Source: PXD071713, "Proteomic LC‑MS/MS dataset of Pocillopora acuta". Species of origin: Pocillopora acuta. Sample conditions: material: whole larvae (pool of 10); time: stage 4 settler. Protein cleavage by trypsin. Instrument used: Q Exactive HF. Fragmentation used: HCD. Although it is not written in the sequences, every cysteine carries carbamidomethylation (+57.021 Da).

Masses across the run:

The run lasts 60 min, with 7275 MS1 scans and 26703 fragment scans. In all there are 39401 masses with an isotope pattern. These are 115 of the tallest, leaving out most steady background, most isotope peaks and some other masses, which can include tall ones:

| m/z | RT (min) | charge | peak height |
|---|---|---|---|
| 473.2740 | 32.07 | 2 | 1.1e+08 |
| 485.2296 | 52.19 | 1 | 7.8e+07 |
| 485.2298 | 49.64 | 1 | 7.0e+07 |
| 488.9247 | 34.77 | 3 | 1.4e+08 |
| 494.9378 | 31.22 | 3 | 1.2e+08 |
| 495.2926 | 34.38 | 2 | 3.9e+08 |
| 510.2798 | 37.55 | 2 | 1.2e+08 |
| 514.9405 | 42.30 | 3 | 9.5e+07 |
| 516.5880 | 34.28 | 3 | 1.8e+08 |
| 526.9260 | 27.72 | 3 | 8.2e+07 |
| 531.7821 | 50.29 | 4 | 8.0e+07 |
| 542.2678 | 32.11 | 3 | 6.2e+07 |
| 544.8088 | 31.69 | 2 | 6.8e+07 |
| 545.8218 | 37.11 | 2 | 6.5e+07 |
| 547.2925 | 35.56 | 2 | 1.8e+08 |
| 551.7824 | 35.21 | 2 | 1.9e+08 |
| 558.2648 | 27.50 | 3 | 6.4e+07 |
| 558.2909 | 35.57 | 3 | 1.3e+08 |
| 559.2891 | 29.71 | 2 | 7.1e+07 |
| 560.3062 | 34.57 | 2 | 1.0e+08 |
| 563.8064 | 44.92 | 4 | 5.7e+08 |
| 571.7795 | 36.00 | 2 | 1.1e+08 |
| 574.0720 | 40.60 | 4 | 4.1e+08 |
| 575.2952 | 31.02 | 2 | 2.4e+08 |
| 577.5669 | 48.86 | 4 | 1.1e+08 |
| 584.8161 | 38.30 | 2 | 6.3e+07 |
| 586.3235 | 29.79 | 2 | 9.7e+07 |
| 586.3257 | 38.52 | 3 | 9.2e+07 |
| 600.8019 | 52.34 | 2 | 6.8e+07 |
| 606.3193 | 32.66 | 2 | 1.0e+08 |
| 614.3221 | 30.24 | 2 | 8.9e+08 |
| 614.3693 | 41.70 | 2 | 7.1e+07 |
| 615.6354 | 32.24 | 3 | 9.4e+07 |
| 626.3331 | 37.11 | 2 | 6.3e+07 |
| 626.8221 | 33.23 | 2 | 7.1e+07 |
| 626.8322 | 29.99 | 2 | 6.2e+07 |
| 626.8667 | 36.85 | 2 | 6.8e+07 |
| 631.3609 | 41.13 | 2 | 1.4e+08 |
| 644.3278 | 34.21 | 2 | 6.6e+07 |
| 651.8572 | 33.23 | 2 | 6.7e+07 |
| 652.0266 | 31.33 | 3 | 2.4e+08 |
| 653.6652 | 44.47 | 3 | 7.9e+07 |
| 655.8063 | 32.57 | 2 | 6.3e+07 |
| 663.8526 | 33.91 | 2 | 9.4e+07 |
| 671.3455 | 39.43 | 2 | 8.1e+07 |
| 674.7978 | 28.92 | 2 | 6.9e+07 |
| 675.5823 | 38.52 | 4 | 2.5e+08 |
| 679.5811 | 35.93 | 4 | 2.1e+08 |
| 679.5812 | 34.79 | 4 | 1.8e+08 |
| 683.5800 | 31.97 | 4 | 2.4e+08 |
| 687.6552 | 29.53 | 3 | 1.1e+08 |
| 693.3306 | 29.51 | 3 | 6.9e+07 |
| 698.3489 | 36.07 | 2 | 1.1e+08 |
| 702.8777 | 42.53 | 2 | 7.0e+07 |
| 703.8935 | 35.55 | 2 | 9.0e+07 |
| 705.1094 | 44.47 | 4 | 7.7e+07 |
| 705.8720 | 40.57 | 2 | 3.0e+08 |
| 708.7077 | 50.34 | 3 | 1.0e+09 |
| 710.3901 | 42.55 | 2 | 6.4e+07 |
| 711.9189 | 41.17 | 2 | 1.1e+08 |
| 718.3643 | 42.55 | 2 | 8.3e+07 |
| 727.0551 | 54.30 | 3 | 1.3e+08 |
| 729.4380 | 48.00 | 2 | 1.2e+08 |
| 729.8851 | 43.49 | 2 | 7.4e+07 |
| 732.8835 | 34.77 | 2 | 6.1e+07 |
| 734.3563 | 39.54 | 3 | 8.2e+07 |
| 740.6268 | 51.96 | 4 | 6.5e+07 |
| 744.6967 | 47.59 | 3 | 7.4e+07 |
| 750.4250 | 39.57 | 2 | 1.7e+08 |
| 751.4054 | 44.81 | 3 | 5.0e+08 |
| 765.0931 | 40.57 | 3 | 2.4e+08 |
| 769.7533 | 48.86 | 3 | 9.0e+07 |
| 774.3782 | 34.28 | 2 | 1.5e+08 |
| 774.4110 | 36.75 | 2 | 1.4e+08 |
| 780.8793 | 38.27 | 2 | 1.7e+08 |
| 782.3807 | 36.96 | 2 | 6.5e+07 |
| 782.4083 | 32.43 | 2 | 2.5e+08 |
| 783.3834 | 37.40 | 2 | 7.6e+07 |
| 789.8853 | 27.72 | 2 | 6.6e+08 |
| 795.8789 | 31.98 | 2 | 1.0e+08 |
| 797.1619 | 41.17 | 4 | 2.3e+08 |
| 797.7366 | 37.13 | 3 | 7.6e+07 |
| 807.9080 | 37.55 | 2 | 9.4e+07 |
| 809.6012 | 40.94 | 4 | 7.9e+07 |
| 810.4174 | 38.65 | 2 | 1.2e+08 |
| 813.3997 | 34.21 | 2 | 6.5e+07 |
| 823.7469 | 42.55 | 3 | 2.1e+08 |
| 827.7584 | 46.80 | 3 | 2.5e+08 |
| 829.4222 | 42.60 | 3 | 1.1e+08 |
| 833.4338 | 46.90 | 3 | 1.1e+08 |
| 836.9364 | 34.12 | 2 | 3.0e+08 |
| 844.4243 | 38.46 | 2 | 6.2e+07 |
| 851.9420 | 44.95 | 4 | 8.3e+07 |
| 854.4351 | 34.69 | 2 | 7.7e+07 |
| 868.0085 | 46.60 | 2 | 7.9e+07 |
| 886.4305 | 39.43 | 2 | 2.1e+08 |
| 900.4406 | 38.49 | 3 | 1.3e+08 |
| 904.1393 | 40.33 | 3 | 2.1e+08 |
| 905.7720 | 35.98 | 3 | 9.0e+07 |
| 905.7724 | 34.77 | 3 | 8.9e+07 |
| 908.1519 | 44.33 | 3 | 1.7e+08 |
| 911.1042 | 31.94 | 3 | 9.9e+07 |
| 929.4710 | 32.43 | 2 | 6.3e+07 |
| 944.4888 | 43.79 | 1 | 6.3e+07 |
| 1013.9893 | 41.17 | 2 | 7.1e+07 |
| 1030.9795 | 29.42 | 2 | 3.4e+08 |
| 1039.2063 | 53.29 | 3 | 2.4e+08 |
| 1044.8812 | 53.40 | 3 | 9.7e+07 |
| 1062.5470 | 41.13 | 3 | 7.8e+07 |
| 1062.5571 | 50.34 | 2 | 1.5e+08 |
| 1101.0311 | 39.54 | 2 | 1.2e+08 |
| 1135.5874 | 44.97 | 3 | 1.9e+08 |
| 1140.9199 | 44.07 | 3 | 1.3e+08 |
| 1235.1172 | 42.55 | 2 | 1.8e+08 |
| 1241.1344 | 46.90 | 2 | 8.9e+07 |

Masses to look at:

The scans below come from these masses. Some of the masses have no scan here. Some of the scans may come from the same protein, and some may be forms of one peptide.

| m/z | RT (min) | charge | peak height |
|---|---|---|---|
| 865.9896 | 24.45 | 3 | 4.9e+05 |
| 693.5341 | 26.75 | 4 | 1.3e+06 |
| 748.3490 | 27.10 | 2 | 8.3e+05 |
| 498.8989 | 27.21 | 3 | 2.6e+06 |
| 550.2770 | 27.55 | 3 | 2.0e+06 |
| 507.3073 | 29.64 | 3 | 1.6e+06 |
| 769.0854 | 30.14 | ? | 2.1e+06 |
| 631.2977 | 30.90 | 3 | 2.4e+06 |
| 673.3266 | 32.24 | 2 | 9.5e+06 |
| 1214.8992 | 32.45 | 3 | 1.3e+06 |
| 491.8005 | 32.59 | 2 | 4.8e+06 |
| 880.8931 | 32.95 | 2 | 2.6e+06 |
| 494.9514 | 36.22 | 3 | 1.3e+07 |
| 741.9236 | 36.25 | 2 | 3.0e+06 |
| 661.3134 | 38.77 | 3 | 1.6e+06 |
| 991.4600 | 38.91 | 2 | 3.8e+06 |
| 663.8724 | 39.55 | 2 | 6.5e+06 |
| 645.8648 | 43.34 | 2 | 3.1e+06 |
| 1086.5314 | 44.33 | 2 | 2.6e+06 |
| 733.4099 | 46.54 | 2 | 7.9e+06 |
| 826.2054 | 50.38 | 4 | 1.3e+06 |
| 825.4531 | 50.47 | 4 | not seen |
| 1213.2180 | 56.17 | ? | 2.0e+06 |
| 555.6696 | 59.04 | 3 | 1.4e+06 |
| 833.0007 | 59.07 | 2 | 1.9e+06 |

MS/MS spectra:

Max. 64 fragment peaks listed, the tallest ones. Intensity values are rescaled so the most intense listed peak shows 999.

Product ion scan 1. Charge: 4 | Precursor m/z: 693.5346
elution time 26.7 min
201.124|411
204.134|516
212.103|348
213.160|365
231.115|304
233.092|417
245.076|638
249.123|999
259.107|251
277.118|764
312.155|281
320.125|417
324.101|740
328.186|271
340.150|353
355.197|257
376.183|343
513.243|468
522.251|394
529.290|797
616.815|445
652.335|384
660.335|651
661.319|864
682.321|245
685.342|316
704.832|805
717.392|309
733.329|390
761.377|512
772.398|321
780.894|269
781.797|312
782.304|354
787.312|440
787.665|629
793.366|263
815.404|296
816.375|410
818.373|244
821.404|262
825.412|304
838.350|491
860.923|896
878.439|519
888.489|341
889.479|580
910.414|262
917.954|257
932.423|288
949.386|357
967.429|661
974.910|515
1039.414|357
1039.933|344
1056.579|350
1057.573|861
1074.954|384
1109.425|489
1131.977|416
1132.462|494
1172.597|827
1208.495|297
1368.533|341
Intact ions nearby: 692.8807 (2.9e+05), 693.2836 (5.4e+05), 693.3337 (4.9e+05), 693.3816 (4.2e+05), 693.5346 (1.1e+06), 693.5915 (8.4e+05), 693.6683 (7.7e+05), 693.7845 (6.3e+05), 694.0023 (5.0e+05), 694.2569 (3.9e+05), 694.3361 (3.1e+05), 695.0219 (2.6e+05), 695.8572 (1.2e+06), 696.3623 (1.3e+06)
Interpretation: YCSPNAECILGHCVCSEGYHGDGK as its M+1 isotope, good
Fragment assignments:
m/z 324.101: b2
m/z 204.134: y2
m/z 974.910: y17(2+)
m/z 838.350: y15(2+)
m/z 1109.425: y10
m/z 513.243: y5
m/z 1131.977: y20(2+)
m/z 733.329: y7
m/z 1074.954: y19(2+)
m/z 1039.414: y18(2+)
m/z 782.304: y14(2+) iso1
m/z 376.183: y4
m/z 1368.533: y12
m/z 781.797: y14(2+)
m/z 1208.495: b10

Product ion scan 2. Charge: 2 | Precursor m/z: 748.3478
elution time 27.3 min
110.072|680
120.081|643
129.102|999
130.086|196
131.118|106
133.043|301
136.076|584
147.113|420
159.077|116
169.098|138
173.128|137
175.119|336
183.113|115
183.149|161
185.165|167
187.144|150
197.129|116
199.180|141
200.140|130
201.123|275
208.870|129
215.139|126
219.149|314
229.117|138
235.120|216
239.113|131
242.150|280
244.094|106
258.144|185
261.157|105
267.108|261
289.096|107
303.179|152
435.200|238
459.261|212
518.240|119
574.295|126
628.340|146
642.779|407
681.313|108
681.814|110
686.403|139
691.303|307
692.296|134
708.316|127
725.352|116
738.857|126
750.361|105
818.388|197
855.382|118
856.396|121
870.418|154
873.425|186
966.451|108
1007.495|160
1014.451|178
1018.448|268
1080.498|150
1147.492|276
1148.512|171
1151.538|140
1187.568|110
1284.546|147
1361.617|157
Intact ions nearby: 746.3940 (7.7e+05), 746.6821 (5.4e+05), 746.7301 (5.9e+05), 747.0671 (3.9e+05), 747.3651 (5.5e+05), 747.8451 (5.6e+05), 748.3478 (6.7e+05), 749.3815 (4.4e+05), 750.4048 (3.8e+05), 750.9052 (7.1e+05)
Interpretation: LPHEYFCICQK as its M+1 isotope, firm
Fragment assignments:
m/z 129.102: y1-18
m/z 110.072: Imm-H
m/z 120.081: Imm-F
m/z 136.076: Imm-Y
m/z 147.113: y1
m/z 642.779: y9(2+)
m/z 691.303: y10(2+)
m/z 133.043: Imm-C(cam)
m/z 1147.492: y8
m/z 1018.448: y7
m/z 435.200: y3
m/z 130.086: y1-17
m/z 258.144: y2-17
m/z 183.149: a2
m/z 1284.546: y9
m/z 708.316: y5
m/z 855.382: y6

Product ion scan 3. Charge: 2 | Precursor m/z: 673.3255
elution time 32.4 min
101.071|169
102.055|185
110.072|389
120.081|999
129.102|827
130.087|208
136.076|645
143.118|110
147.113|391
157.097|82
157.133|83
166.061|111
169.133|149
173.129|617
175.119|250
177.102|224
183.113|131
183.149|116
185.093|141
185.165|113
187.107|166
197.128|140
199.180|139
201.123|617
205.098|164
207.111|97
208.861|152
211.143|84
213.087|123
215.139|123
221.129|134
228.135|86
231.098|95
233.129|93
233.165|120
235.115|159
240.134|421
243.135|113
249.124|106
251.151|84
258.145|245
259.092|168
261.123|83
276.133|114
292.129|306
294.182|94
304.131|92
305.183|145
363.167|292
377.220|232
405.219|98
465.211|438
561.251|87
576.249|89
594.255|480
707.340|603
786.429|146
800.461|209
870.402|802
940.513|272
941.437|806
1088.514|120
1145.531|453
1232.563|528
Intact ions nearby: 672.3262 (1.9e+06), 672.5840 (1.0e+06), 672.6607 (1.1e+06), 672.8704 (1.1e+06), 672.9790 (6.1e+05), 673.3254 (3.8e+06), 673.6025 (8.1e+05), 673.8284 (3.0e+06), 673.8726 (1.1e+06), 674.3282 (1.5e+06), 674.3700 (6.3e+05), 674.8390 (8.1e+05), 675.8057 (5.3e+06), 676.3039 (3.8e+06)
Interpretation: ISGFAYLECSAK, firm
Fragment assignments:
m/z 120.081: Imm-F
m/z 129.102: y1-18
m/z 941.437: y8
m/z 870.402: y7
m/z 136.076: Imm-Y
m/z 173.129: a2
m/z 201.123: b2
m/z 707.340: y6
m/z 1232.563: y11
m/z 594.255: y5
m/z 1145.531: y10
m/z 465.211: y4
m/z 240.134: b3-18
m/z 147.113: y1
m/z 292.129: internal SGF
m/z 363.167: internal SGFA
m/z 258.145: b3
m/z 377.220: a4
m/z 177.102: internal GF-28
m/z 130.087: y1-17
m/z 102.055: Imm-E
m/z 205.098: internal GF
m/z 305.183: y3
m/z 183.113: b2-18
m/z 215.139: internal LE-28
m/z 1088.514: y9
m/z 276.133: internal GFA
m/z 243.135: internal LE
m/z 405.219: b4
m/z 576.249: y5-18

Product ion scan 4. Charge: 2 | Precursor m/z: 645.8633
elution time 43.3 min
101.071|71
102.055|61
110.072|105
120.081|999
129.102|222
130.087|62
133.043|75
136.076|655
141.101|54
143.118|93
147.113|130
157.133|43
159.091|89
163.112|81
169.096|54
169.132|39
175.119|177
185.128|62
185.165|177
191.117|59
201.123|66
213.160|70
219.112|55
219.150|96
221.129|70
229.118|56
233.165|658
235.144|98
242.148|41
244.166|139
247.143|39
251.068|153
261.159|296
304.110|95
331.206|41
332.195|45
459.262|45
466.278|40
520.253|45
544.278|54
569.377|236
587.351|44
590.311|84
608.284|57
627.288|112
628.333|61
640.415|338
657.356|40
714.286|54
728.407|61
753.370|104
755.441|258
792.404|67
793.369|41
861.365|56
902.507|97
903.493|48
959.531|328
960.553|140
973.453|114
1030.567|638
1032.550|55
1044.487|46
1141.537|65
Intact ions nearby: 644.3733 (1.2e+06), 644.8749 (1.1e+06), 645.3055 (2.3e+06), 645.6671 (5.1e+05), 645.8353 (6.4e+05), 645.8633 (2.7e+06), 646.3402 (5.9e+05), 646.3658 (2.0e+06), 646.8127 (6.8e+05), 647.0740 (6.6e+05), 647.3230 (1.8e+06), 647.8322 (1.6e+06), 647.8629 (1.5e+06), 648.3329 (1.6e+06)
Interpretation: FLAGFDAPLALR, firm
Fragment assignments:
m/z 120.081: Imm-F
m/z 233.165: a2
m/z 1030.567: y10
m/z 640.415: y6
m/z 959.531: y9
m/z 261.159: b2
m/z 755.441: y7
m/z 569.377: y5
m/z 175.119: y1
m/z 902.507: y8
m/z 185.128: internal LA
m/z 141.101: internal AP-28
m/z 169.096: internal AP
m/z 332.195: b3
m/z 157.133: internal LA-28
m/z 242.148: internal LAG
Likely interfering peptide: YVWALCPAGYYMQGVR, charge 3, m/z 645.30; its peaks: y3 331.206, b4 520.253, y5 590.311, y6 753.370, b6 793.369, y8 973.453, y9 1044.487

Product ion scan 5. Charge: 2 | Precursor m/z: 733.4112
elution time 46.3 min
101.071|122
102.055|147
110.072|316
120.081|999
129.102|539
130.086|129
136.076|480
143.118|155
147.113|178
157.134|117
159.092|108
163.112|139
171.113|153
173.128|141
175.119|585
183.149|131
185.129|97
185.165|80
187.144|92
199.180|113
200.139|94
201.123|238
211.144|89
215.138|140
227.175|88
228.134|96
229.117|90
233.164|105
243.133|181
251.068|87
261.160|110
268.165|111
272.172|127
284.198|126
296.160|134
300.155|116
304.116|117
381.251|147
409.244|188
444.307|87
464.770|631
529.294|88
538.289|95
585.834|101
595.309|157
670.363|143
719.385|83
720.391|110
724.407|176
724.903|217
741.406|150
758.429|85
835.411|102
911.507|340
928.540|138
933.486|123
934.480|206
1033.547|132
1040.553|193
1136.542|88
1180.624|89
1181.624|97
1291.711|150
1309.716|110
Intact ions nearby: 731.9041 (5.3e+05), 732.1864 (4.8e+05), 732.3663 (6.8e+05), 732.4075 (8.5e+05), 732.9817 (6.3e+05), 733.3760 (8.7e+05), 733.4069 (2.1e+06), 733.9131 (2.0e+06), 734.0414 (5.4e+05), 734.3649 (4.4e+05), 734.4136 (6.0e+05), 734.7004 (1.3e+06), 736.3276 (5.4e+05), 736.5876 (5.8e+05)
Interpretation: (pyro)-QAILEGLANELRR, firm
Fragment assignments:
m/z 464.770: y8(2+)
m/z 175.119: y1
m/z 911.507: y8-17
m/z 724.903: precursor-17(2+)
m/z 1040.553: y9-17
m/z 409.244: b4
m/z 724.407: precursor-18(2+)
m/z 595.309: b6
m/z 741.406: y6-17
m/z 1291.711: b12
m/z 102.055: Imm-E
m/z 381.251: a4
m/z 670.363: y5-17
m/z 928.540: y8
m/z 296.160: b3
m/z 101.071: Imm-Q
m/z 300.155: internal LEG
m/z 268.165: a3
m/z 585.834: y10(2+)
m/z 538.289: b5
m/z 529.294: y9(2+)
m/z 444.307: y3
m/z 758.429: y6

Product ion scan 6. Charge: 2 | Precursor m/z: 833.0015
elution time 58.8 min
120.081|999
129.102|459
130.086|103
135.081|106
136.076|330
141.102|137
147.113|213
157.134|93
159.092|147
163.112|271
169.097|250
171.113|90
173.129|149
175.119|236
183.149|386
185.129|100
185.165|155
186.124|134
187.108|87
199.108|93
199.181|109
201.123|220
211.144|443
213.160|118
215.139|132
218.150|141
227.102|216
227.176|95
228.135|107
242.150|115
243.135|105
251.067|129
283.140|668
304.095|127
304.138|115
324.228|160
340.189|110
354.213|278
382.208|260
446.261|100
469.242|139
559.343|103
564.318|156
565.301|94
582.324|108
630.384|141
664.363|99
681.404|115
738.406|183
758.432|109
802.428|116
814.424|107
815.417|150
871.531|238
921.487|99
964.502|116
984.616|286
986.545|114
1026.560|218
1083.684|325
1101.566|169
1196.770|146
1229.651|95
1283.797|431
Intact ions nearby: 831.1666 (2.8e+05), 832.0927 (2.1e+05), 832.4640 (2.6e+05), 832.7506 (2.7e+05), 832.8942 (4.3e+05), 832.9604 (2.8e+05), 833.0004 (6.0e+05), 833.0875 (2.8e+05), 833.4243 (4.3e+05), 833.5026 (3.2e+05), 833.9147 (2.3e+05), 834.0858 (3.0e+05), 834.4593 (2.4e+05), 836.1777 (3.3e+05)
Interpretation: PANVSLVILQALLDAK, firm
Fragment assignments:
m/z 283.140: b3
m/z 129.102: y1-18
m/z 1283.797: y12
m/z 1083.684: y10
m/z 984.616: y9
m/z 354.213: a4
m/z 382.208: b4
m/z 169.097: b2
m/z 871.531: y8
m/z 201.123: y2-17
m/z 147.113: y1
m/z 564.318: b6-18
m/z 1196.770: y11
m/z 630.384: y6
m/z 218.150: y2
m/z 469.242: b5
m/z 141.102: a2
m/z 681.404: b7
m/z 758.432: y7
m/z 582.324: b6
m/z 130.086: y1-17
m/z 559.343: y5
m/z 446.261: y4
m/z 664.363: b7-17
m/z 565.301: b6-17

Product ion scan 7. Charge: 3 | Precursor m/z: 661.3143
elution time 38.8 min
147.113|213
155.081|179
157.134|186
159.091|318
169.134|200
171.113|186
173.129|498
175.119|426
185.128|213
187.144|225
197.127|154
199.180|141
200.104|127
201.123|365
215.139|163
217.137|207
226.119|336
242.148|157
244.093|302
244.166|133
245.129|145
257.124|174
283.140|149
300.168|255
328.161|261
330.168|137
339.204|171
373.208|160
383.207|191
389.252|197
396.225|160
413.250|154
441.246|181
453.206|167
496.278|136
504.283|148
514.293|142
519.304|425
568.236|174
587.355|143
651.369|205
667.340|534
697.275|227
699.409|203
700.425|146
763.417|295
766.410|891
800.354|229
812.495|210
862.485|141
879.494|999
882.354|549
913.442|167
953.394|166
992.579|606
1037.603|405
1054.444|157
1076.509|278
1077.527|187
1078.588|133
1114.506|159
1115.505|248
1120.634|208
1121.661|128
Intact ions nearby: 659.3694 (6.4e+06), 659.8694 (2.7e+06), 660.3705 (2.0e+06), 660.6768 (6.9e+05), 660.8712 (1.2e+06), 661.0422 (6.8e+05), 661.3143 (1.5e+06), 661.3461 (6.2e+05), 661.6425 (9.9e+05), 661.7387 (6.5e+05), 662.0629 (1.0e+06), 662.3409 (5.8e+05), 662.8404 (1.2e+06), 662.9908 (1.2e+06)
Interpretation: TVELALWDTAGQEDYDR, good
Fragment assignments:
m/z 882.354: y7
m/z 173.129: a2
m/z 175.119: y1
m/z 201.123: b2
m/z 159.091: Imm-W
m/z 697.275: y5
m/z 568.236: y4
m/z 453.206: y3
m/z 953.394: y8
m/z 1054.444: y9
m/z 514.293: b5
m/z 330.168: b3
m/z 496.278: b5-18
Likely interfering peptide: GAAGALLVYDITR, charge 2, m/z 660.37; its peaks: b3 200.104, b4 257.124, b5 328.161, y3 389.252, b6 441.246, y5 667.340, y6 766.410, y7 879.494, y8 992.579, y10 1120.634

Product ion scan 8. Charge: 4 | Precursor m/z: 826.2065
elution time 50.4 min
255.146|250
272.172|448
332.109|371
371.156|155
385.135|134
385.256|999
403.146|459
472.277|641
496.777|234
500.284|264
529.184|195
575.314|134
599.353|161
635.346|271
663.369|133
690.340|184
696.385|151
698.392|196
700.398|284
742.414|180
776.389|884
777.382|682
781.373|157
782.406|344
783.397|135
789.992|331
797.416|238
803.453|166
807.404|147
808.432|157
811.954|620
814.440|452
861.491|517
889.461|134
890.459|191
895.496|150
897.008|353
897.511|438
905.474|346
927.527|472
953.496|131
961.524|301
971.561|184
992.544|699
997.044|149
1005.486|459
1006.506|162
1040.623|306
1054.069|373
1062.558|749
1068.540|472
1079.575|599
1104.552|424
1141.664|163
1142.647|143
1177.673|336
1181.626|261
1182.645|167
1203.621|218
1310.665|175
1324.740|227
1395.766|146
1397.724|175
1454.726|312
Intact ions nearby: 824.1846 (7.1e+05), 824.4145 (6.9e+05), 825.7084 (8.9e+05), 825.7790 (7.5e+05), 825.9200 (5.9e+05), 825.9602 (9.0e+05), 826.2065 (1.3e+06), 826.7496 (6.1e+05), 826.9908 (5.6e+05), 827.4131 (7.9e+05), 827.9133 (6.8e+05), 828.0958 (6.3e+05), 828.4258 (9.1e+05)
Interpretation: LGKPFSILDGLKPVLPSDDNISPLFYPVEK as its M+3 isotope, good
Fragment assignments:
m/z 1062.558: y29(3+)
m/z 992.544: y8
m/z 472.277: y4
m/z 1079.575: y9
m/z 272.172: b5(2+)
m/z 1054.069: b20(2+)
m/z 782.406: y6
m/z 789.992: b15(2+)
m/z 635.346: y5
m/z 496.777: y8(2+)
m/z 971.561: b9
m/z 1141.664: b11
m/z 1006.506: y18-18(2+)
m/z 895.496: y7
m/z 997.044: b19(2+)

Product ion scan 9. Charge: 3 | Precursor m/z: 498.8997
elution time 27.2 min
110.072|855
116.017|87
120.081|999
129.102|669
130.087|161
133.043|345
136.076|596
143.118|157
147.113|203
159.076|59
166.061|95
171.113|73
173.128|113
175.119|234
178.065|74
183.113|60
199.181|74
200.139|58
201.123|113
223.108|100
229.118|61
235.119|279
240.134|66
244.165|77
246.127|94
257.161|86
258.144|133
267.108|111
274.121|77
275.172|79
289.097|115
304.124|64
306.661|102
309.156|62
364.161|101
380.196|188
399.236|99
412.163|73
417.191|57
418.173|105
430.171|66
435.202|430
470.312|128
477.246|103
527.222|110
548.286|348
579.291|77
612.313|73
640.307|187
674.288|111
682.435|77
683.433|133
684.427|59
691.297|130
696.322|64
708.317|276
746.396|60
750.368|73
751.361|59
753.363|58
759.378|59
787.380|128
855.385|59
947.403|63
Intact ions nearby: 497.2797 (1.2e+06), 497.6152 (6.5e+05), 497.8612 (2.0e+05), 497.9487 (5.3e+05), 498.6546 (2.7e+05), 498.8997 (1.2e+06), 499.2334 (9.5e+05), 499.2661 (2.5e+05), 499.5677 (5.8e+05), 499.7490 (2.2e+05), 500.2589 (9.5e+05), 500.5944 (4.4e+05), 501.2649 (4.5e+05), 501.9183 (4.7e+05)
Interpretation: LPHEYFCICQK, firm
Fragment assignments:
m/z 120.081: Imm-F
m/z 110.072: Imm-H
m/z 129.102: y1-18
m/z 136.076: Imm-Y
m/z 435.202: y3
m/z 548.286: y4
m/z 133.043: Imm-C(cam)
m/z 235.119: internal PH
m/z 708.317: y5
m/z 147.113: y1
m/z 640.307: b5
m/z 130.087: y1-17
m/z 258.144: y2-17
m/z 787.380: b6
m/z 289.097: internal CQ
m/z 267.108: internal HE
m/z 527.222: internal PHEY
m/z 418.173: y3-17
m/z 477.246: b4
m/z 364.161: internal PHE
m/z 246.127: internal CI-28
m/z 257.161: y2-18
m/z 275.172: y2
m/z 274.121: internal CI
m/z 612.313: a5
m/z 412.163: internal HEY-18
m/z 430.171: internal HEY
m/z 947.403: b7
m/z 759.378: a6
m/z 855.385: y6
m/z 417.191: y3-18

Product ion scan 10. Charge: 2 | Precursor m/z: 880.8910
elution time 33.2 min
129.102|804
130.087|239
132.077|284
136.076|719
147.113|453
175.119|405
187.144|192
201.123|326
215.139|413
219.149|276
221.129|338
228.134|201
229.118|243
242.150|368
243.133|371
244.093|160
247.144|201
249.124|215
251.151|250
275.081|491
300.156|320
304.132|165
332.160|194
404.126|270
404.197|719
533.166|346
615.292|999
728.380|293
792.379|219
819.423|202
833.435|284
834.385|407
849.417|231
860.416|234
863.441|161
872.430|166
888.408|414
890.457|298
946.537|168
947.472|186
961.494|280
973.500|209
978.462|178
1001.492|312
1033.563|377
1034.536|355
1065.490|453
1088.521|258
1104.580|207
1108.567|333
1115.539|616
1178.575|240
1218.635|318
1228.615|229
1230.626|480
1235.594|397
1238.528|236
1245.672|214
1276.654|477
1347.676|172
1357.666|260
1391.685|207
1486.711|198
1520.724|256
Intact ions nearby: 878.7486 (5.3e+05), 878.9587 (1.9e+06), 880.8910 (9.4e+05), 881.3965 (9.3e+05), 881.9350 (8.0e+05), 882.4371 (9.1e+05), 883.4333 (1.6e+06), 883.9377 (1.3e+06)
Interpretation: NCEEINLCLPNPCK, firm
Fragment assignments:
m/z 615.292: y5
m/z 129.102: y1-18
m/z 404.197: y3
m/z 1115.539: y9
m/z 275.081: b2
m/z 147.113: y1
m/z 888.408: y7
m/z 533.166: b4
m/z 1001.492: y8
m/z 728.380: y6
m/z 404.126: b3
m/z 1357.666: y11
m/z 130.087: y1-17
m/z 1228.615: y10
m/z 1486.711: y12

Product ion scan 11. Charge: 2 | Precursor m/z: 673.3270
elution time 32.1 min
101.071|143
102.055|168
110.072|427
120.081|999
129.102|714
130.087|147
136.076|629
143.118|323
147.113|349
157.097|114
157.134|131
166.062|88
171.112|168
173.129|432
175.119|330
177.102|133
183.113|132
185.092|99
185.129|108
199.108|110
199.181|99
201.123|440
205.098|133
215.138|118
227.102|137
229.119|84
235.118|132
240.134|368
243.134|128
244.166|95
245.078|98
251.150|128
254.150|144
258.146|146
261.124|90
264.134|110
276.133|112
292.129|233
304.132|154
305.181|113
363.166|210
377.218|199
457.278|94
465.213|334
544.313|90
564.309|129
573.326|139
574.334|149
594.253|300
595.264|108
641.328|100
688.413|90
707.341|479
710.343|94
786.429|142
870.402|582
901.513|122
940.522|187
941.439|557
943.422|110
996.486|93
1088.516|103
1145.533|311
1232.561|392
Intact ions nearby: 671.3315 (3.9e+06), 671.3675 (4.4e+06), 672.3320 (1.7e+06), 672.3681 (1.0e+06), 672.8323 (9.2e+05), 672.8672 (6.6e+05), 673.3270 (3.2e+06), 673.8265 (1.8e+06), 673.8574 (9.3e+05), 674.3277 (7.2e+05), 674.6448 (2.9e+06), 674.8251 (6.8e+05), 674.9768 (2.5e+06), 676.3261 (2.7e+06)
Same precursor as scan 3 and at about the same time. The peaks in common include scan 3's y4, y5, y6, y7, y8, y9, y10 and y11.
Interpretation: ISGFAYLECSAK, firm
Fragment assignments:
m/z 120.081: Imm-F
m/z 129.102: y1-18
m/z 136.076: Imm-Y
m/z 870.402: y7
m/z 941.439: y8
m/z 707.341: y6
m/z 201.123: b2
m/z 173.129: a2
m/z 1232.561: y11
m/z 240.134: b3-18
m/z 147.113: y1
m/z 465.213: y4
m/z 1145.533: y10
m/z 594.253: y5
m/z 292.129: internal SGF
m/z 363.166: internal SGFA
m/z 102.055: Imm-E
m/z 130.087: y1-17
m/z 258.146: b3
m/z 205.098: internal GF
m/z 177.102: internal GF-28
m/z 183.113: b2-18
m/z 243.134: internal LE
m/z 215.138: internal LE-28
m/z 305.181: y3
m/z 276.133: internal GFA
m/z 1088.516: y9

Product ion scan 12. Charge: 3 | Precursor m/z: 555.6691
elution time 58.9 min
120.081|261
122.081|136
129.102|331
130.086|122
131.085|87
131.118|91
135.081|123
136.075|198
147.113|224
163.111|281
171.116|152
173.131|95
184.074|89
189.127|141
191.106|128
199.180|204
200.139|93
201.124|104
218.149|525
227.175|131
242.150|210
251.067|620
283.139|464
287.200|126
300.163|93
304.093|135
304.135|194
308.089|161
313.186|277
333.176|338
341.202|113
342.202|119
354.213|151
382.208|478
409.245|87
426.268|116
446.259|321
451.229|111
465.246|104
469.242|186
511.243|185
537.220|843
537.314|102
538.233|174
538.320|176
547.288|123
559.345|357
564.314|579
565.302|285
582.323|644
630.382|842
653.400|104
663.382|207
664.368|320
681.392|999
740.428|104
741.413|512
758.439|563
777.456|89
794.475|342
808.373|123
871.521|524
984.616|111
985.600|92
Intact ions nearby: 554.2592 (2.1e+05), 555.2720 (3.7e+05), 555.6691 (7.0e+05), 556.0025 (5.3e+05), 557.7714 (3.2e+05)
Same neutral mass as scan 6, in a different charge state and at about the same time. Recurring here: scan 6's y1, y2, y4, y5, y6, y7, y8 and y9.
Interpretation: PANVSLVILQALLDAK, firm
Fragment assignments:
m/z 681.392: b7
m/z 630.382: y6
m/z 582.323: b6
m/z 564.314: b6-18
m/z 758.439: y7
m/z 218.149: y2
m/z 871.521: y8
m/z 741.413: y7-17
m/z 382.208: b4
m/z 283.139: b3
m/z 559.345: y5
m/z 794.475: b8
m/z 333.176: y3
m/z 129.102: y1-18
m/z 446.259: y4
m/z 664.368: b7-17
m/z 565.302: b6-17
m/z 313.186: internal LQA
m/z 147.113: y1
m/z 242.150: internal LQ
m/z 663.382: b7-18
m/z 199.180: internal IL-28
m/z 469.242: b5
m/z 354.213: a4
m/z 227.175: internal IL
m/z 130.086: y1-17
m/z 342.202: internal LLD
m/z 426.268: internal ILQA
m/z 451.229: b5-18
m/z 984.616: y9
m/z 201.124: y2-17
m/z 740.428: y7-18
m/z 653.400: a7
m/z 200.139: y2-18
m/z 777.456: b8-17

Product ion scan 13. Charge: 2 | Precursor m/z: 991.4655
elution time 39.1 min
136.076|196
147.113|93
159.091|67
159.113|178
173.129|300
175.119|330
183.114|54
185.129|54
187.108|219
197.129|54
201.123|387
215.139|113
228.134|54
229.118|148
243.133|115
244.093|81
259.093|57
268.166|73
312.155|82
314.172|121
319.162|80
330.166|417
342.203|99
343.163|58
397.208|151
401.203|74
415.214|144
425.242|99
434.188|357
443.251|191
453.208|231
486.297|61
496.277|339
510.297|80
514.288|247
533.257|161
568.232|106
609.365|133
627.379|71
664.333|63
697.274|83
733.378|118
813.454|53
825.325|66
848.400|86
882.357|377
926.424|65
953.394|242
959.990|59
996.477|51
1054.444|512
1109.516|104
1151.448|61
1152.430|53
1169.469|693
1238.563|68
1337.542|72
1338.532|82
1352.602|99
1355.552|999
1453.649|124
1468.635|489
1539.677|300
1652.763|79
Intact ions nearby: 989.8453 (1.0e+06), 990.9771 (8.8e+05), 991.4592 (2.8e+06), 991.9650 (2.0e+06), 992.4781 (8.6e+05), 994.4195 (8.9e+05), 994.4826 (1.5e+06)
The same neutral mass as scan 7, in a different charge state and at about the same time. Recurring here: that scan's b5, y1, y3, y4, y5, y7, y8 and y9.
Interpretation: TVELALWDTAGQEDYDR, firm
Fragment assignments:
m/z 1355.552: y11
m/z 1169.469: y10
m/z 1054.444: y9
m/z 1468.635: y12
m/z 330.166: b3
m/z 201.123: b2
m/z 882.357: y7
m/z 496.277: b5-18
m/z 175.119: y1
m/z 173.129: a2
m/z 1539.677: y13
m/z 514.288: b5
m/z 953.394: y8
m/z 453.208: y3
m/z 136.076: Imm-Y
m/z 443.251: b4
m/z 229.118: internal VE
m/z 609.365: b6-18
m/z 314.172: internal ELA
m/z 243.133: internal EL
m/z 215.139: internal EL-28
m/z 568.232: y4
m/z 342.203: internal VEL
m/z 425.242: b4-18
m/z 697.274: y5
m/z 1338.532: y11-17
m/z 312.155: b3-18
m/z 1652.763: y14
m/z 1337.542: y11-18
m/z 627.379: b6
m/z 159.091: Imm-W
m/z 825.325: y6
m/z 1151.448: y10-18
m/z 183.114: b2-18
m/z 185.129: internal LA
m/z 1152.430: y10-17
m/z 813.454: b7

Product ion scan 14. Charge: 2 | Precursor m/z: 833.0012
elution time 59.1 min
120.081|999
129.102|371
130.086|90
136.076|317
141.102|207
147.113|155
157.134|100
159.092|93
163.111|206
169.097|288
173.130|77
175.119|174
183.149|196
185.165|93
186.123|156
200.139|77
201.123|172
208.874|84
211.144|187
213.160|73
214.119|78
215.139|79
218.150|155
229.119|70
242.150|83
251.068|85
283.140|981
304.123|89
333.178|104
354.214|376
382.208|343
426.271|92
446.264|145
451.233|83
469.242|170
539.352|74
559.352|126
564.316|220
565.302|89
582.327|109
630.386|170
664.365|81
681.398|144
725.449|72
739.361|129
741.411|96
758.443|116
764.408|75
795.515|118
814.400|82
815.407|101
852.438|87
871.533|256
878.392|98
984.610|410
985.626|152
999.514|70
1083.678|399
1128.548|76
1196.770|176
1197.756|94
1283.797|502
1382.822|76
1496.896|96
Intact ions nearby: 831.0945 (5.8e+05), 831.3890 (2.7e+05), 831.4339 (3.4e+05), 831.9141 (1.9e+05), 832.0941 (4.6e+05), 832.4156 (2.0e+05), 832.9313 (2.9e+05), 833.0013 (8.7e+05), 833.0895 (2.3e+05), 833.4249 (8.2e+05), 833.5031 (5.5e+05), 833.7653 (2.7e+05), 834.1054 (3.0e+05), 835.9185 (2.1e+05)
The same precursor as scan 6 and at about the same time. The peaks in common include scan 6's y5, y6, y7, y8, y9, y10, y11 and y12.
Interpretation: PANVSLVILQALLDAK, firm
Fragment assignments:
m/z 283.140: b3
m/z 1283.797: y12
m/z 984.610: y9
m/z 1083.678: y10
m/z 354.214: a4
m/z 129.102: y1-18
m/z 382.208: b4
m/z 169.097: b2
m/z 871.533: y8
m/z 564.316: b6-18
m/z 141.102: a2
m/z 1196.770: y11
m/z 201.123: y2-17
m/z 630.386: y6
m/z 469.242: b5
m/z 186.123: internal NV-28
m/z 218.150: y2
m/z 147.113: y1
m/z 446.264: y4
m/z 681.398: b7
m/z 559.352: y5
m/z 758.443: y7
m/z 582.327: b6
m/z 333.178: y3
m/z 1496.896: y14
m/z 741.411: y7-17
m/z 185.165: internal LV-28
m/z 426.271: internal ILQA
m/z 130.086: y1-17
m/z 565.302: b6-17
m/z 451.233: b5-18
m/z 242.150: internal LQ
m/z 664.365: b7-17
m/z 214.119: internal NV
m/z 200.139: y2-18
m/z 213.160: internal LV
m/z 229.119: internal LD

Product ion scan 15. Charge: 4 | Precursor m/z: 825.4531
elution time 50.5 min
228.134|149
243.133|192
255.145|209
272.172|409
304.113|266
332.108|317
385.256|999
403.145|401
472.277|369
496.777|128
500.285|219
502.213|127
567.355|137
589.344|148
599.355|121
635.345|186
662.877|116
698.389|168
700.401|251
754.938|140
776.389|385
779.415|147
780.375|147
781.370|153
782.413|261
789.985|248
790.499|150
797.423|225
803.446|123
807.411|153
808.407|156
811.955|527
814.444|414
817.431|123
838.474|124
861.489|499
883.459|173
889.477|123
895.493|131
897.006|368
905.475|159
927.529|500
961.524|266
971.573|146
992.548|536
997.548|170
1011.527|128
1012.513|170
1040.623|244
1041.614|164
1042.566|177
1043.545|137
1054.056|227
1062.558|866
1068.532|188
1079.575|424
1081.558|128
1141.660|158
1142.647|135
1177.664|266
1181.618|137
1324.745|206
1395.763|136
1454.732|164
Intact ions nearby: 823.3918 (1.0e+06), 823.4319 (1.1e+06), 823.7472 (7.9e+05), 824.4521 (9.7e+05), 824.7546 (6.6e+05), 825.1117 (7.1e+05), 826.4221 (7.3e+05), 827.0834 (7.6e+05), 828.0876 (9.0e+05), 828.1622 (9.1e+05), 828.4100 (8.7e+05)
Interpretation: LGKPFSILDGLKPVLPSDDNISPLFYPVEK, good
Fragment assignments:
m/z 1062.558: y29(3+)
m/z 992.548: y8
m/z 1079.575: y9
m/z 272.172: b5(2+)
m/z 472.277: y4
m/z 782.413: y6
m/z 789.985: b15(2+)
m/z 635.345: y5
m/z 1141.660: b11
m/z 971.573: b9
m/z 895.493: y7
m/z 496.777: y8(2+)

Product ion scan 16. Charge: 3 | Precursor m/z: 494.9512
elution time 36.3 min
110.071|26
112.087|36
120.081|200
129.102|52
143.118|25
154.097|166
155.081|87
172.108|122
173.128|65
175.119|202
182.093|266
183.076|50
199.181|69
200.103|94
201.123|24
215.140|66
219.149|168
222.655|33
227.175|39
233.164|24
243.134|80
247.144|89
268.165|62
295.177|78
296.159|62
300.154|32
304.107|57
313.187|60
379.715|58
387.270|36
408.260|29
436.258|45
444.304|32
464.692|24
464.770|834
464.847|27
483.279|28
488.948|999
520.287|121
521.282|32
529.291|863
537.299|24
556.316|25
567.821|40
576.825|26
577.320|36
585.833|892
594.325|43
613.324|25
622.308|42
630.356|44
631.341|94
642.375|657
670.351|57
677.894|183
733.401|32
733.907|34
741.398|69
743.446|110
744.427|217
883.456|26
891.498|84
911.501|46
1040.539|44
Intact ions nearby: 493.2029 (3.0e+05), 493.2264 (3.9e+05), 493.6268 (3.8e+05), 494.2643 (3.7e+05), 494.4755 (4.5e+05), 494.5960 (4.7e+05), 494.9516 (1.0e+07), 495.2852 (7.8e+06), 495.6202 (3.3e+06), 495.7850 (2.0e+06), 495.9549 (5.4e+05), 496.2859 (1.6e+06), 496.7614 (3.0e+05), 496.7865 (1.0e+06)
Compared with scan 5, the neutral mass is about 17.02 Da heavier. Shared peaks include scan 5's y1, y3, y8(2+), y9(2+) and y10(2+). Shifted by that mass: that scan's b3 to 313.187.
Interpretation: QAILEGLANELRR, firm
Fragment assignments:
m/z 488.948: precursor-18(3+)
m/z 585.833: y10(2+)
m/z 529.291: y9(2+)
m/z 464.770: y8(2+)
m/z 642.375: y11(2+)
m/z 182.093: b2-18
m/z 175.119: y1
m/z 677.894: y12(2+)
m/z 172.108: a2
m/z 520.287: y9-18(2+)
m/z 200.103: b2
m/z 243.134: internal LE
m/z 295.177: b3-18
m/z 199.181: internal IL-28
m/z 741.398: y6-17
m/z 215.140: internal LE-28
m/z 296.159: b3-17
m/z 313.187: b3
m/z 379.715: y6(2+)
m/z 183.076: b2-17
m/z 911.501: y8-17
m/z 436.258: y7(2+)
m/z 1040.539: y9-17
m/z 594.325: b6-18
m/z 227.175: internal IL
m/z 112.087: Imm-R-17
m/z 577.320: y10-17(2+)
m/z 222.655: y3(2+)
m/z 300.154: internal LEG
m/z 444.304: y3
m/z 408.260: b4-18
m/z 576.825: y10-18(2+)
m/z 556.316: y4-17
m/z 537.299: b5-18

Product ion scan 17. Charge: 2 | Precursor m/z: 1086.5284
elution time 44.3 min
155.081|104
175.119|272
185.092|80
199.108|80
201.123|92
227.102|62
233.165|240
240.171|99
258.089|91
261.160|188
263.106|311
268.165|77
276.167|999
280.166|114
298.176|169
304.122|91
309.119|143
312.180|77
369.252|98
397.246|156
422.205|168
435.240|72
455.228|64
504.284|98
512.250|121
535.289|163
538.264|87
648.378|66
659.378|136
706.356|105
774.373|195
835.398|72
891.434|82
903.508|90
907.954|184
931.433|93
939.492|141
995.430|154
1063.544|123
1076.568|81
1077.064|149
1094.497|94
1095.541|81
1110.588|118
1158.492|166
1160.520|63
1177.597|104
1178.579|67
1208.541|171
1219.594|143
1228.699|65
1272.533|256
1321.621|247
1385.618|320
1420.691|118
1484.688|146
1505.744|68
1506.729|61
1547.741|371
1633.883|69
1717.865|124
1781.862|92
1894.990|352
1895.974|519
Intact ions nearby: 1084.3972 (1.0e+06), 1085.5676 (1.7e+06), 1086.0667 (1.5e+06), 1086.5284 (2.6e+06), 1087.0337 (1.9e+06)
Interpretation: (pyro)-QFVPGLPCLNCPFPHIHR, good
Fragment assignments:
m/z 1547.741: y12
m/z 175.119: y1
m/z 774.373: y12(2+)
m/z 907.954: y15(2+)
m/z 659.378: y5
m/z 1717.865: y14
m/z 1063.544: y8
m/z 512.250: b5
m/z 903.508: y7
m/z 312.180: y2
m/z 455.228: b4
Likely interfering peptide: FLEPSLVLNYCEGVDM(ox)LR, charge 2, m/z 1086.03; its peaks: b2 261.160, y3 435.240, y6 706.356, y7 835.398, y8 995.430, y9 1158.492, y10 1272.533, y11 1385.618, y12 1484.688, y15 1781.862

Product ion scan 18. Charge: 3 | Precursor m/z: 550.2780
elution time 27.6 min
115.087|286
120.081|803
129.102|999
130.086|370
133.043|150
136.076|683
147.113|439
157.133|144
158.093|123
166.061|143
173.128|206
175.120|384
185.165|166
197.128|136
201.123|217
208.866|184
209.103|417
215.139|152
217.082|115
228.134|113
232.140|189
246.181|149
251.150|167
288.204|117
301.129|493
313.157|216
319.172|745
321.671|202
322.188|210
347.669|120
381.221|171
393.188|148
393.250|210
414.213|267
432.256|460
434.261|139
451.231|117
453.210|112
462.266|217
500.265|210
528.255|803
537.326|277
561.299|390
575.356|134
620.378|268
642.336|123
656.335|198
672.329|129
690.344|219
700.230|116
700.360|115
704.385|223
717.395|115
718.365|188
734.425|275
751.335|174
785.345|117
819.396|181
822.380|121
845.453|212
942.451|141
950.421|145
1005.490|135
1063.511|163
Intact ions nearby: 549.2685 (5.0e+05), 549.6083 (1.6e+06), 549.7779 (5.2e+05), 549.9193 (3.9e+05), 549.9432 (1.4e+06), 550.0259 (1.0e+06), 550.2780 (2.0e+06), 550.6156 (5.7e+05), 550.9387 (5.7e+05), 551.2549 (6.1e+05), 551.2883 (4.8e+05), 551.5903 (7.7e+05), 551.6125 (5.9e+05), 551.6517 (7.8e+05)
Interpretation: YHLNPCQNGGIFVK as its M+2 isotope, firm
Fragment assignments:
m/z 129.102: y1-18
m/z 120.081: Imm-F
m/z 528.255: b4
m/z 136.076: Imm-Y
m/z 301.129: b2
m/z 147.113: y1
m/z 130.086: y1-17
m/z 734.425: y7
m/z 620.378: y6
m/z 414.213: b3
m/z 313.157: b5(2+)
m/z 845.453: y8-17
m/z 393.250: y3
m/z 500.265: a4
m/z 133.043: Imm-C(cam)
m/z 246.181: y2
m/z 197.128: y3(2+)
m/z 1005.490: y9-17
m/z 785.345: b6
m/z 717.395: y7-17
m/z 228.134: internal GGI

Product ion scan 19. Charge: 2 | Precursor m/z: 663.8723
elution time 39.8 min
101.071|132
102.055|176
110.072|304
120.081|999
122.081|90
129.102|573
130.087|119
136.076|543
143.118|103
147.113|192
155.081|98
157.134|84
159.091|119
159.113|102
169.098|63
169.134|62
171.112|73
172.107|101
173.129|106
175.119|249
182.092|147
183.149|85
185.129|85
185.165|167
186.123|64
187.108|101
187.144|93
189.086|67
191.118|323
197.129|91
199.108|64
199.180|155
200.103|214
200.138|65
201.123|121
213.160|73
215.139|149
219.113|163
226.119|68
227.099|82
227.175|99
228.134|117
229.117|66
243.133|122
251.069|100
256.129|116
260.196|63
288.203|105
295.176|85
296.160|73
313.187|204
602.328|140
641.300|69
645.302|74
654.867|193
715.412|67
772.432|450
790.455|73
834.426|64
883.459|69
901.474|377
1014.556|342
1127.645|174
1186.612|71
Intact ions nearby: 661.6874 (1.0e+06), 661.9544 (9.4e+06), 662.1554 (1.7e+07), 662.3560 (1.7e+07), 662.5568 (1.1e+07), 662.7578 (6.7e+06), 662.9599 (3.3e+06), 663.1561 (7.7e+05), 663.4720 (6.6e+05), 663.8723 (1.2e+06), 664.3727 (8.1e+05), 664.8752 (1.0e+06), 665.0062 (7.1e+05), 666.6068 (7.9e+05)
Against scan 16, the neutral mass is about 156.10 Da lighter. Recurring here: scan 16's b2, b3 and y1. Moved by the same mass: scan 16's y3 to 288.203 (y2 here).
Interpretation: QAILEGLANELR, firm
Fragment assignments:
m/z 772.432: y7
m/z 901.474: y8
m/z 1014.556: y9
m/z 175.119: y1
m/z 200.103: b2
m/z 313.187: b3
m/z 654.867: precursor-18(2+)
m/z 102.055: Imm-E
m/z 1127.645: y10
m/z 182.092: b2-18
m/z 602.328: y5
m/z 101.071: a1
m/z 288.203: y2
m/z 172.107: a2
m/z 295.176: b3-18
m/z 296.160: b3-17
m/z 883.459: y8-18
m/z 715.412: y6

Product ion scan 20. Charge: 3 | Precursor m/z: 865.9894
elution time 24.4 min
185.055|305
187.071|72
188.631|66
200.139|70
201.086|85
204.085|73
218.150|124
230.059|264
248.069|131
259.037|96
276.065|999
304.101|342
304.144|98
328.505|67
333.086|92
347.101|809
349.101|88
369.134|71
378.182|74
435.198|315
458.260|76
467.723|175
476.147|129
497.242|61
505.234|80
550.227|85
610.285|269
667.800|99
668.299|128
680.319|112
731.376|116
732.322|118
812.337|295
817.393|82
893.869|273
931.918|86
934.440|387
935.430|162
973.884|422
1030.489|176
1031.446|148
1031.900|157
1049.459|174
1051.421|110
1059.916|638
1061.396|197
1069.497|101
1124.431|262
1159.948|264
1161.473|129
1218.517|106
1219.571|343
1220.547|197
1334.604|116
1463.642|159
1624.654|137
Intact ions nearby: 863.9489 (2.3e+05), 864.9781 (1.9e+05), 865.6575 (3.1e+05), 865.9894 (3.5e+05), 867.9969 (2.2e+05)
Interpretation: CDAEGDCYCEDGLDLRDDGCAK as its M+2 isotope, firm
Fragment assignments:
m/z 276.065: b2
m/z 347.101: b3
m/z 1059.916: y18(2+)
m/z 973.884: y16(2+)
m/z 934.440: y8
m/z 1219.571: y11
m/z 435.198: y4
m/z 812.337: y14(2+)
m/z 893.869: y15(2+)
m/z 610.285: y11(2+)
m/z 1159.948: y20(2+)
m/z 1124.431: y19(2+)
m/z 467.723: y8(2+)
m/z 1049.459: y9
m/z 1463.642: y13
m/z 1031.446: y9-18
m/z 248.069: a2
m/z 476.147: b4
m/z 668.299: y12(2+) iso1
m/z 218.150: y2
m/z 732.322: y13(2+)
m/z 1334.604: y12
m/z 667.800: y12(2+)
m/z 333.086: internal GDC
m/z 550.227: y5
m/z 201.086: internal AE
m/z 378.182: y3
m/z 187.071: internal DA
m/z 200.139: y2-18

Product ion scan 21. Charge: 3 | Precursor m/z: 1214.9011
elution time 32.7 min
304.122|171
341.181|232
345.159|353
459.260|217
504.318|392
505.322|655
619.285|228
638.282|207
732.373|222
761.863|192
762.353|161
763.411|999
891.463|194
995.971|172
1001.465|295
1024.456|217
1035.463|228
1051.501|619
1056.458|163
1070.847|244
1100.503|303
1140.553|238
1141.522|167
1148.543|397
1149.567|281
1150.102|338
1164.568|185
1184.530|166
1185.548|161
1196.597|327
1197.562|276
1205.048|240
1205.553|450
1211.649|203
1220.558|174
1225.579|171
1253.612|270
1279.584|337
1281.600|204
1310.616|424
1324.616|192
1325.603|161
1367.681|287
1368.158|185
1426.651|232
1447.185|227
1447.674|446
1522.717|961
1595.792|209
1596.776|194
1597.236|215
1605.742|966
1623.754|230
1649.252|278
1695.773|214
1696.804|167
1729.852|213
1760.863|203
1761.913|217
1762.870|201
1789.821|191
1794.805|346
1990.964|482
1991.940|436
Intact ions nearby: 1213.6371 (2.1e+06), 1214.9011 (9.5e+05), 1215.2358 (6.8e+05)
Interpretation: AICSPGYCLNGGICKPVGNTPTCICQPGYTGLR as its M+1 isotope, firm
Fragment assignments:
m/z 763.411: y7
m/z 1605.742: y29(2+)
m/z 1522.717: y13
m/z 1051.501: y9
m/z 1990.964: y18
m/z 1310.616: y24(2+)
m/z 345.159: b3
m/z 1794.805: y16
m/z 1196.597: y21(2+)
m/z 1100.503: b21-17(2+)
m/z 1001.465: b19-17(2+)
m/z 1649.252: b30(2+)
m/z 1253.612: y23(2+)
m/z 1623.754: y14
m/z 1447.185: y26(2+)
m/z 1597.236: y29-17(2+)
m/z 891.463: y8
m/z 1596.776: y29-18(2+)
m/z 761.863: y13(2+)
m/z 1324.616: y11
m/z 1164.568: y10
m/z 995.971: y18(2+)

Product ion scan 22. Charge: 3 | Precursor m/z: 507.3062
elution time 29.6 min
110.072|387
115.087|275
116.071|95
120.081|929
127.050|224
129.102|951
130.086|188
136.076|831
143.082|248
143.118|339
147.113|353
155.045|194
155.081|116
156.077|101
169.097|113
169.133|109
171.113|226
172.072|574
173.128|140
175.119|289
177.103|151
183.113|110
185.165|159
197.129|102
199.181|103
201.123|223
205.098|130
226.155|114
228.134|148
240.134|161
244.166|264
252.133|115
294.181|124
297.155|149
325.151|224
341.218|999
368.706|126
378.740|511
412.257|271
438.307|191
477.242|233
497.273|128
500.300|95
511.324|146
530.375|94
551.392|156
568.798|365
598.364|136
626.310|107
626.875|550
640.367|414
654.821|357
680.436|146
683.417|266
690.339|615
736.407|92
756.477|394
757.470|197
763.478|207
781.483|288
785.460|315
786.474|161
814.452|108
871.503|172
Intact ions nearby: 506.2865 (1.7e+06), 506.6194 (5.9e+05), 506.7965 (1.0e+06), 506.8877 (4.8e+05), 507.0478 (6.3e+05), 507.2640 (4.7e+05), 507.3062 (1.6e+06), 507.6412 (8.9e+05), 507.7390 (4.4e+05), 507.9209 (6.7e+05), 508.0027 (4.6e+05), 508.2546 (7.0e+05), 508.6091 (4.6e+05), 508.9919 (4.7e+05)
Interpretation: KPLVIETVEVAPPK, firm
Fragment assignments:
m/z 341.218: y3
m/z 129.102: y1-18
m/z 640.367: y6
m/z 147.113: y1
m/z 781.483: b7
m/z 412.257: y4
m/z 244.166: y2
m/z 171.113: y3(2+)
m/z 763.478: b7-18
m/z 438.307: b4
m/z 130.086: y1-17
m/z 551.392: b5
m/z 680.436: b6
m/z 511.324: y5
m/z 226.155: b2

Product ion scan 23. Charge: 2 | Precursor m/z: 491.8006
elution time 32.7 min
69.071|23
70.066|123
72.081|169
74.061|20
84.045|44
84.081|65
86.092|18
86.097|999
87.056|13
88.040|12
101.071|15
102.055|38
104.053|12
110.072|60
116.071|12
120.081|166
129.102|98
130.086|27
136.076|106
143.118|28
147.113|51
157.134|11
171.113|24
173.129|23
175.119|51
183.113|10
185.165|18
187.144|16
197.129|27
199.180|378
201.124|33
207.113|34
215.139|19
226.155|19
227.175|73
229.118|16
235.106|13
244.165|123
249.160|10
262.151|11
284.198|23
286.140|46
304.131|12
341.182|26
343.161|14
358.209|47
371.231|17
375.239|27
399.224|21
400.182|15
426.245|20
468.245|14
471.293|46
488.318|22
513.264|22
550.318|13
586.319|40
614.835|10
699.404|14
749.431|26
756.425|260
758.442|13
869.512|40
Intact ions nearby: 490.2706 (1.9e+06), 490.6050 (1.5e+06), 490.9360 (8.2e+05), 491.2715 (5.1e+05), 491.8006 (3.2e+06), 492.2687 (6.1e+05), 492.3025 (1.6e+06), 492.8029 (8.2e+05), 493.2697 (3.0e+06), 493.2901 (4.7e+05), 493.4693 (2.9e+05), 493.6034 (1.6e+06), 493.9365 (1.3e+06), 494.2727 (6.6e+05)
Interpretation: IIGIDLNPK, firm
Fragment assignments:
m/z 86.097: Imm-L/I
m/z 199.180: a2
m/z 756.425: y7
m/z 244.165: y2
m/z 70.066: Imm-P
m/z 129.102: y1-18
m/z 227.175: b2
m/z 84.081: Imm-K-17
m/z 147.113: y1
m/z 358.209: y3
m/z 286.140: internal GID
m/z 471.293: y4
m/z 586.319: y5
m/z 869.512: y8
m/z 201.124: internal ID-28
m/z 143.118: internal IG-28
m/z 130.086: y1-17
m/z 341.182: y3-17
m/z 171.113: internal IG
m/z 284.198: b3
m/z 399.224: internal IGID
m/z 226.155: y2-18
m/z 229.118: internal ID
m/z 699.404: y6
m/z 343.161: internal DLN
m/z 87.056: Imm-N
m/z 88.040: Imm-D

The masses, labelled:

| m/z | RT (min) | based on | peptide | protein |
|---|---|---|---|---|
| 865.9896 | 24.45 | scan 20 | CDAEGDCYCEDGLDLRDDGCAK as its M+2 isotope | EGF-like domain-containing protein (A0AAU9XTU8) |
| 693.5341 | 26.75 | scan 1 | YCSPNAECILGHCVCSEGYHGDGK as its M+1 isotope | EGF-like domain-containing protein (A0AAU9XTU8) |
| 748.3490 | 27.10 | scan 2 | LPHEYFCICQK as its M+1 isotope | EGF-like domain-containing protein (A0AAU9XTU8) |
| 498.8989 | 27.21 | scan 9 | LPHEYFCICQK | EGF-like domain-containing protein (A0AAU9XTU8) |
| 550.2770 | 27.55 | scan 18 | YHLNPCQNGGIFVK as its M+2 isotope | EGF-like domain-containing protein (A0AAU9XTU8) |
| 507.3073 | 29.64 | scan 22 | KPLVIETVEVAPPK | S-(hydroxymethyl)glutathione dehydrogenase (A0A3M6ULV4) |
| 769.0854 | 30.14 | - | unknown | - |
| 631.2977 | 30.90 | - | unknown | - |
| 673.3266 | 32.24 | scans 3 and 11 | ISGFAYLECSAK | Uncharacterized protein (A0A3M6TVM7) |
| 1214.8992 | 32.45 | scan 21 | AICSPGYCLNGGICKPVGNTPTCICQPGYTGLR as its M+1 isotope | EGF-like domain-containing protein (A0AAU9XTU8) |
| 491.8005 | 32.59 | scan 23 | IIGIDLNPK | S-(hydroxymethyl)glutathione dehydrogenase (A0A3M6ULV4) |
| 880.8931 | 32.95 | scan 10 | NCEEINLCLPNPCK | EGF-like domain-containing protein (A0AAU9XTU8) |
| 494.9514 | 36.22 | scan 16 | QAILEGLANELRR | Uncharacterized protein (A0A3M6TM93) |
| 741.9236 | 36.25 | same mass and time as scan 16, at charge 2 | QAILEGLANELRR | Uncharacterized protein (A0A3M6TM93) |
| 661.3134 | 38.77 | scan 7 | TVELALWDTAGQEDYDR | Uncharacterized protein (A0A3M6TVM7) |
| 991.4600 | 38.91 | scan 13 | TVELALWDTAGQEDYDR | Uncharacterized protein (A0A3M6TVM7) |
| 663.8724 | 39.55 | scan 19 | QAILEGLANELR | Uncharacterized protein (A0A3M6TM93) |
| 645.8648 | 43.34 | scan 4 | FLAGFDAPLALR | Poly [ADP-ribose] polymerase (A0A3M6U8G5) |
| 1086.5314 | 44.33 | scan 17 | (pyro)-QFVPGLPCLNCPFPHIHR | EGF-like domain-containing protein (A0AAU9XTU8) |
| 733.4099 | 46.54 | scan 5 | (pyro)-QAILEGLANELRR | Uncharacterized protein (A0A3M6TM93) |
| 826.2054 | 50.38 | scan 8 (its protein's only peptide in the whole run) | LGKPFSILDGLKPVLPSDDNISPLFYPVEK as its M+3 isotope | MACPF domain-containing protein (A0A3M6V3A3) (rests on one peptide) |
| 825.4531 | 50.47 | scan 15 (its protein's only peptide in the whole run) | LGKPFSILDGLKPVLPSDDNISPLFYPVEK | MACPF domain-containing protein (A0A3M6V3A3) (rests on one peptide) |
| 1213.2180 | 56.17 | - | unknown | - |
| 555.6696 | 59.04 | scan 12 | PANVSLVILQALLDAK | Poly [ADP-ribose] polymerase (A0A3M6U8G5) |
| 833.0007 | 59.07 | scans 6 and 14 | PANVSLVILQALLDAK | Poly [ADP-ribose] polymerase (A0A3M6U8G5) |

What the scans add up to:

- Scans 1, 2, 9, 10, 17, 18, 20 and 21: 7 peptides of EGF-like domain-containing protein (PMEA_00030486, A0AAU9XTU8, Pocillopora meandrina). These scans cover residues 75-92, 210-223, 389-412, 780-804, 1217-1238 and 1281-1313 of its 1478 residues.
- Scans 3, 7, 11 and 13: 2 peptides of Uncharacterized protein (pdam_00016060, A0A3M6TVM7, Pocillopora damicornis). These scans cover residues 322-338 and 614-625 of its 703 residues.
- Scans 4, 6, 12 and 14: 2 peptides of Poly [ADP-ribose] polymerase (pdam_00013936, A0A3M6U8G5, Pocillopora damicornis). These scans cover residues 1374-1389 and 1918-1929 of its 2525 residues.
- Scans 5, 16 and 19: 2 peptides of Uncharacterized protein (pdam_00021729, A0A3M6TM93, Pocillopora damicornis). These scans cover residues 159-171 of its 448 residues.
- Scans 22 and 23: 2 peptides of S-(hydroxymethyl)glutathione dehydrogenase (pdam_00022046, A0A3M6ULV4, Pocillopora damicornis). These scans cover residues 21-34 and 222-230 of its 432 residues.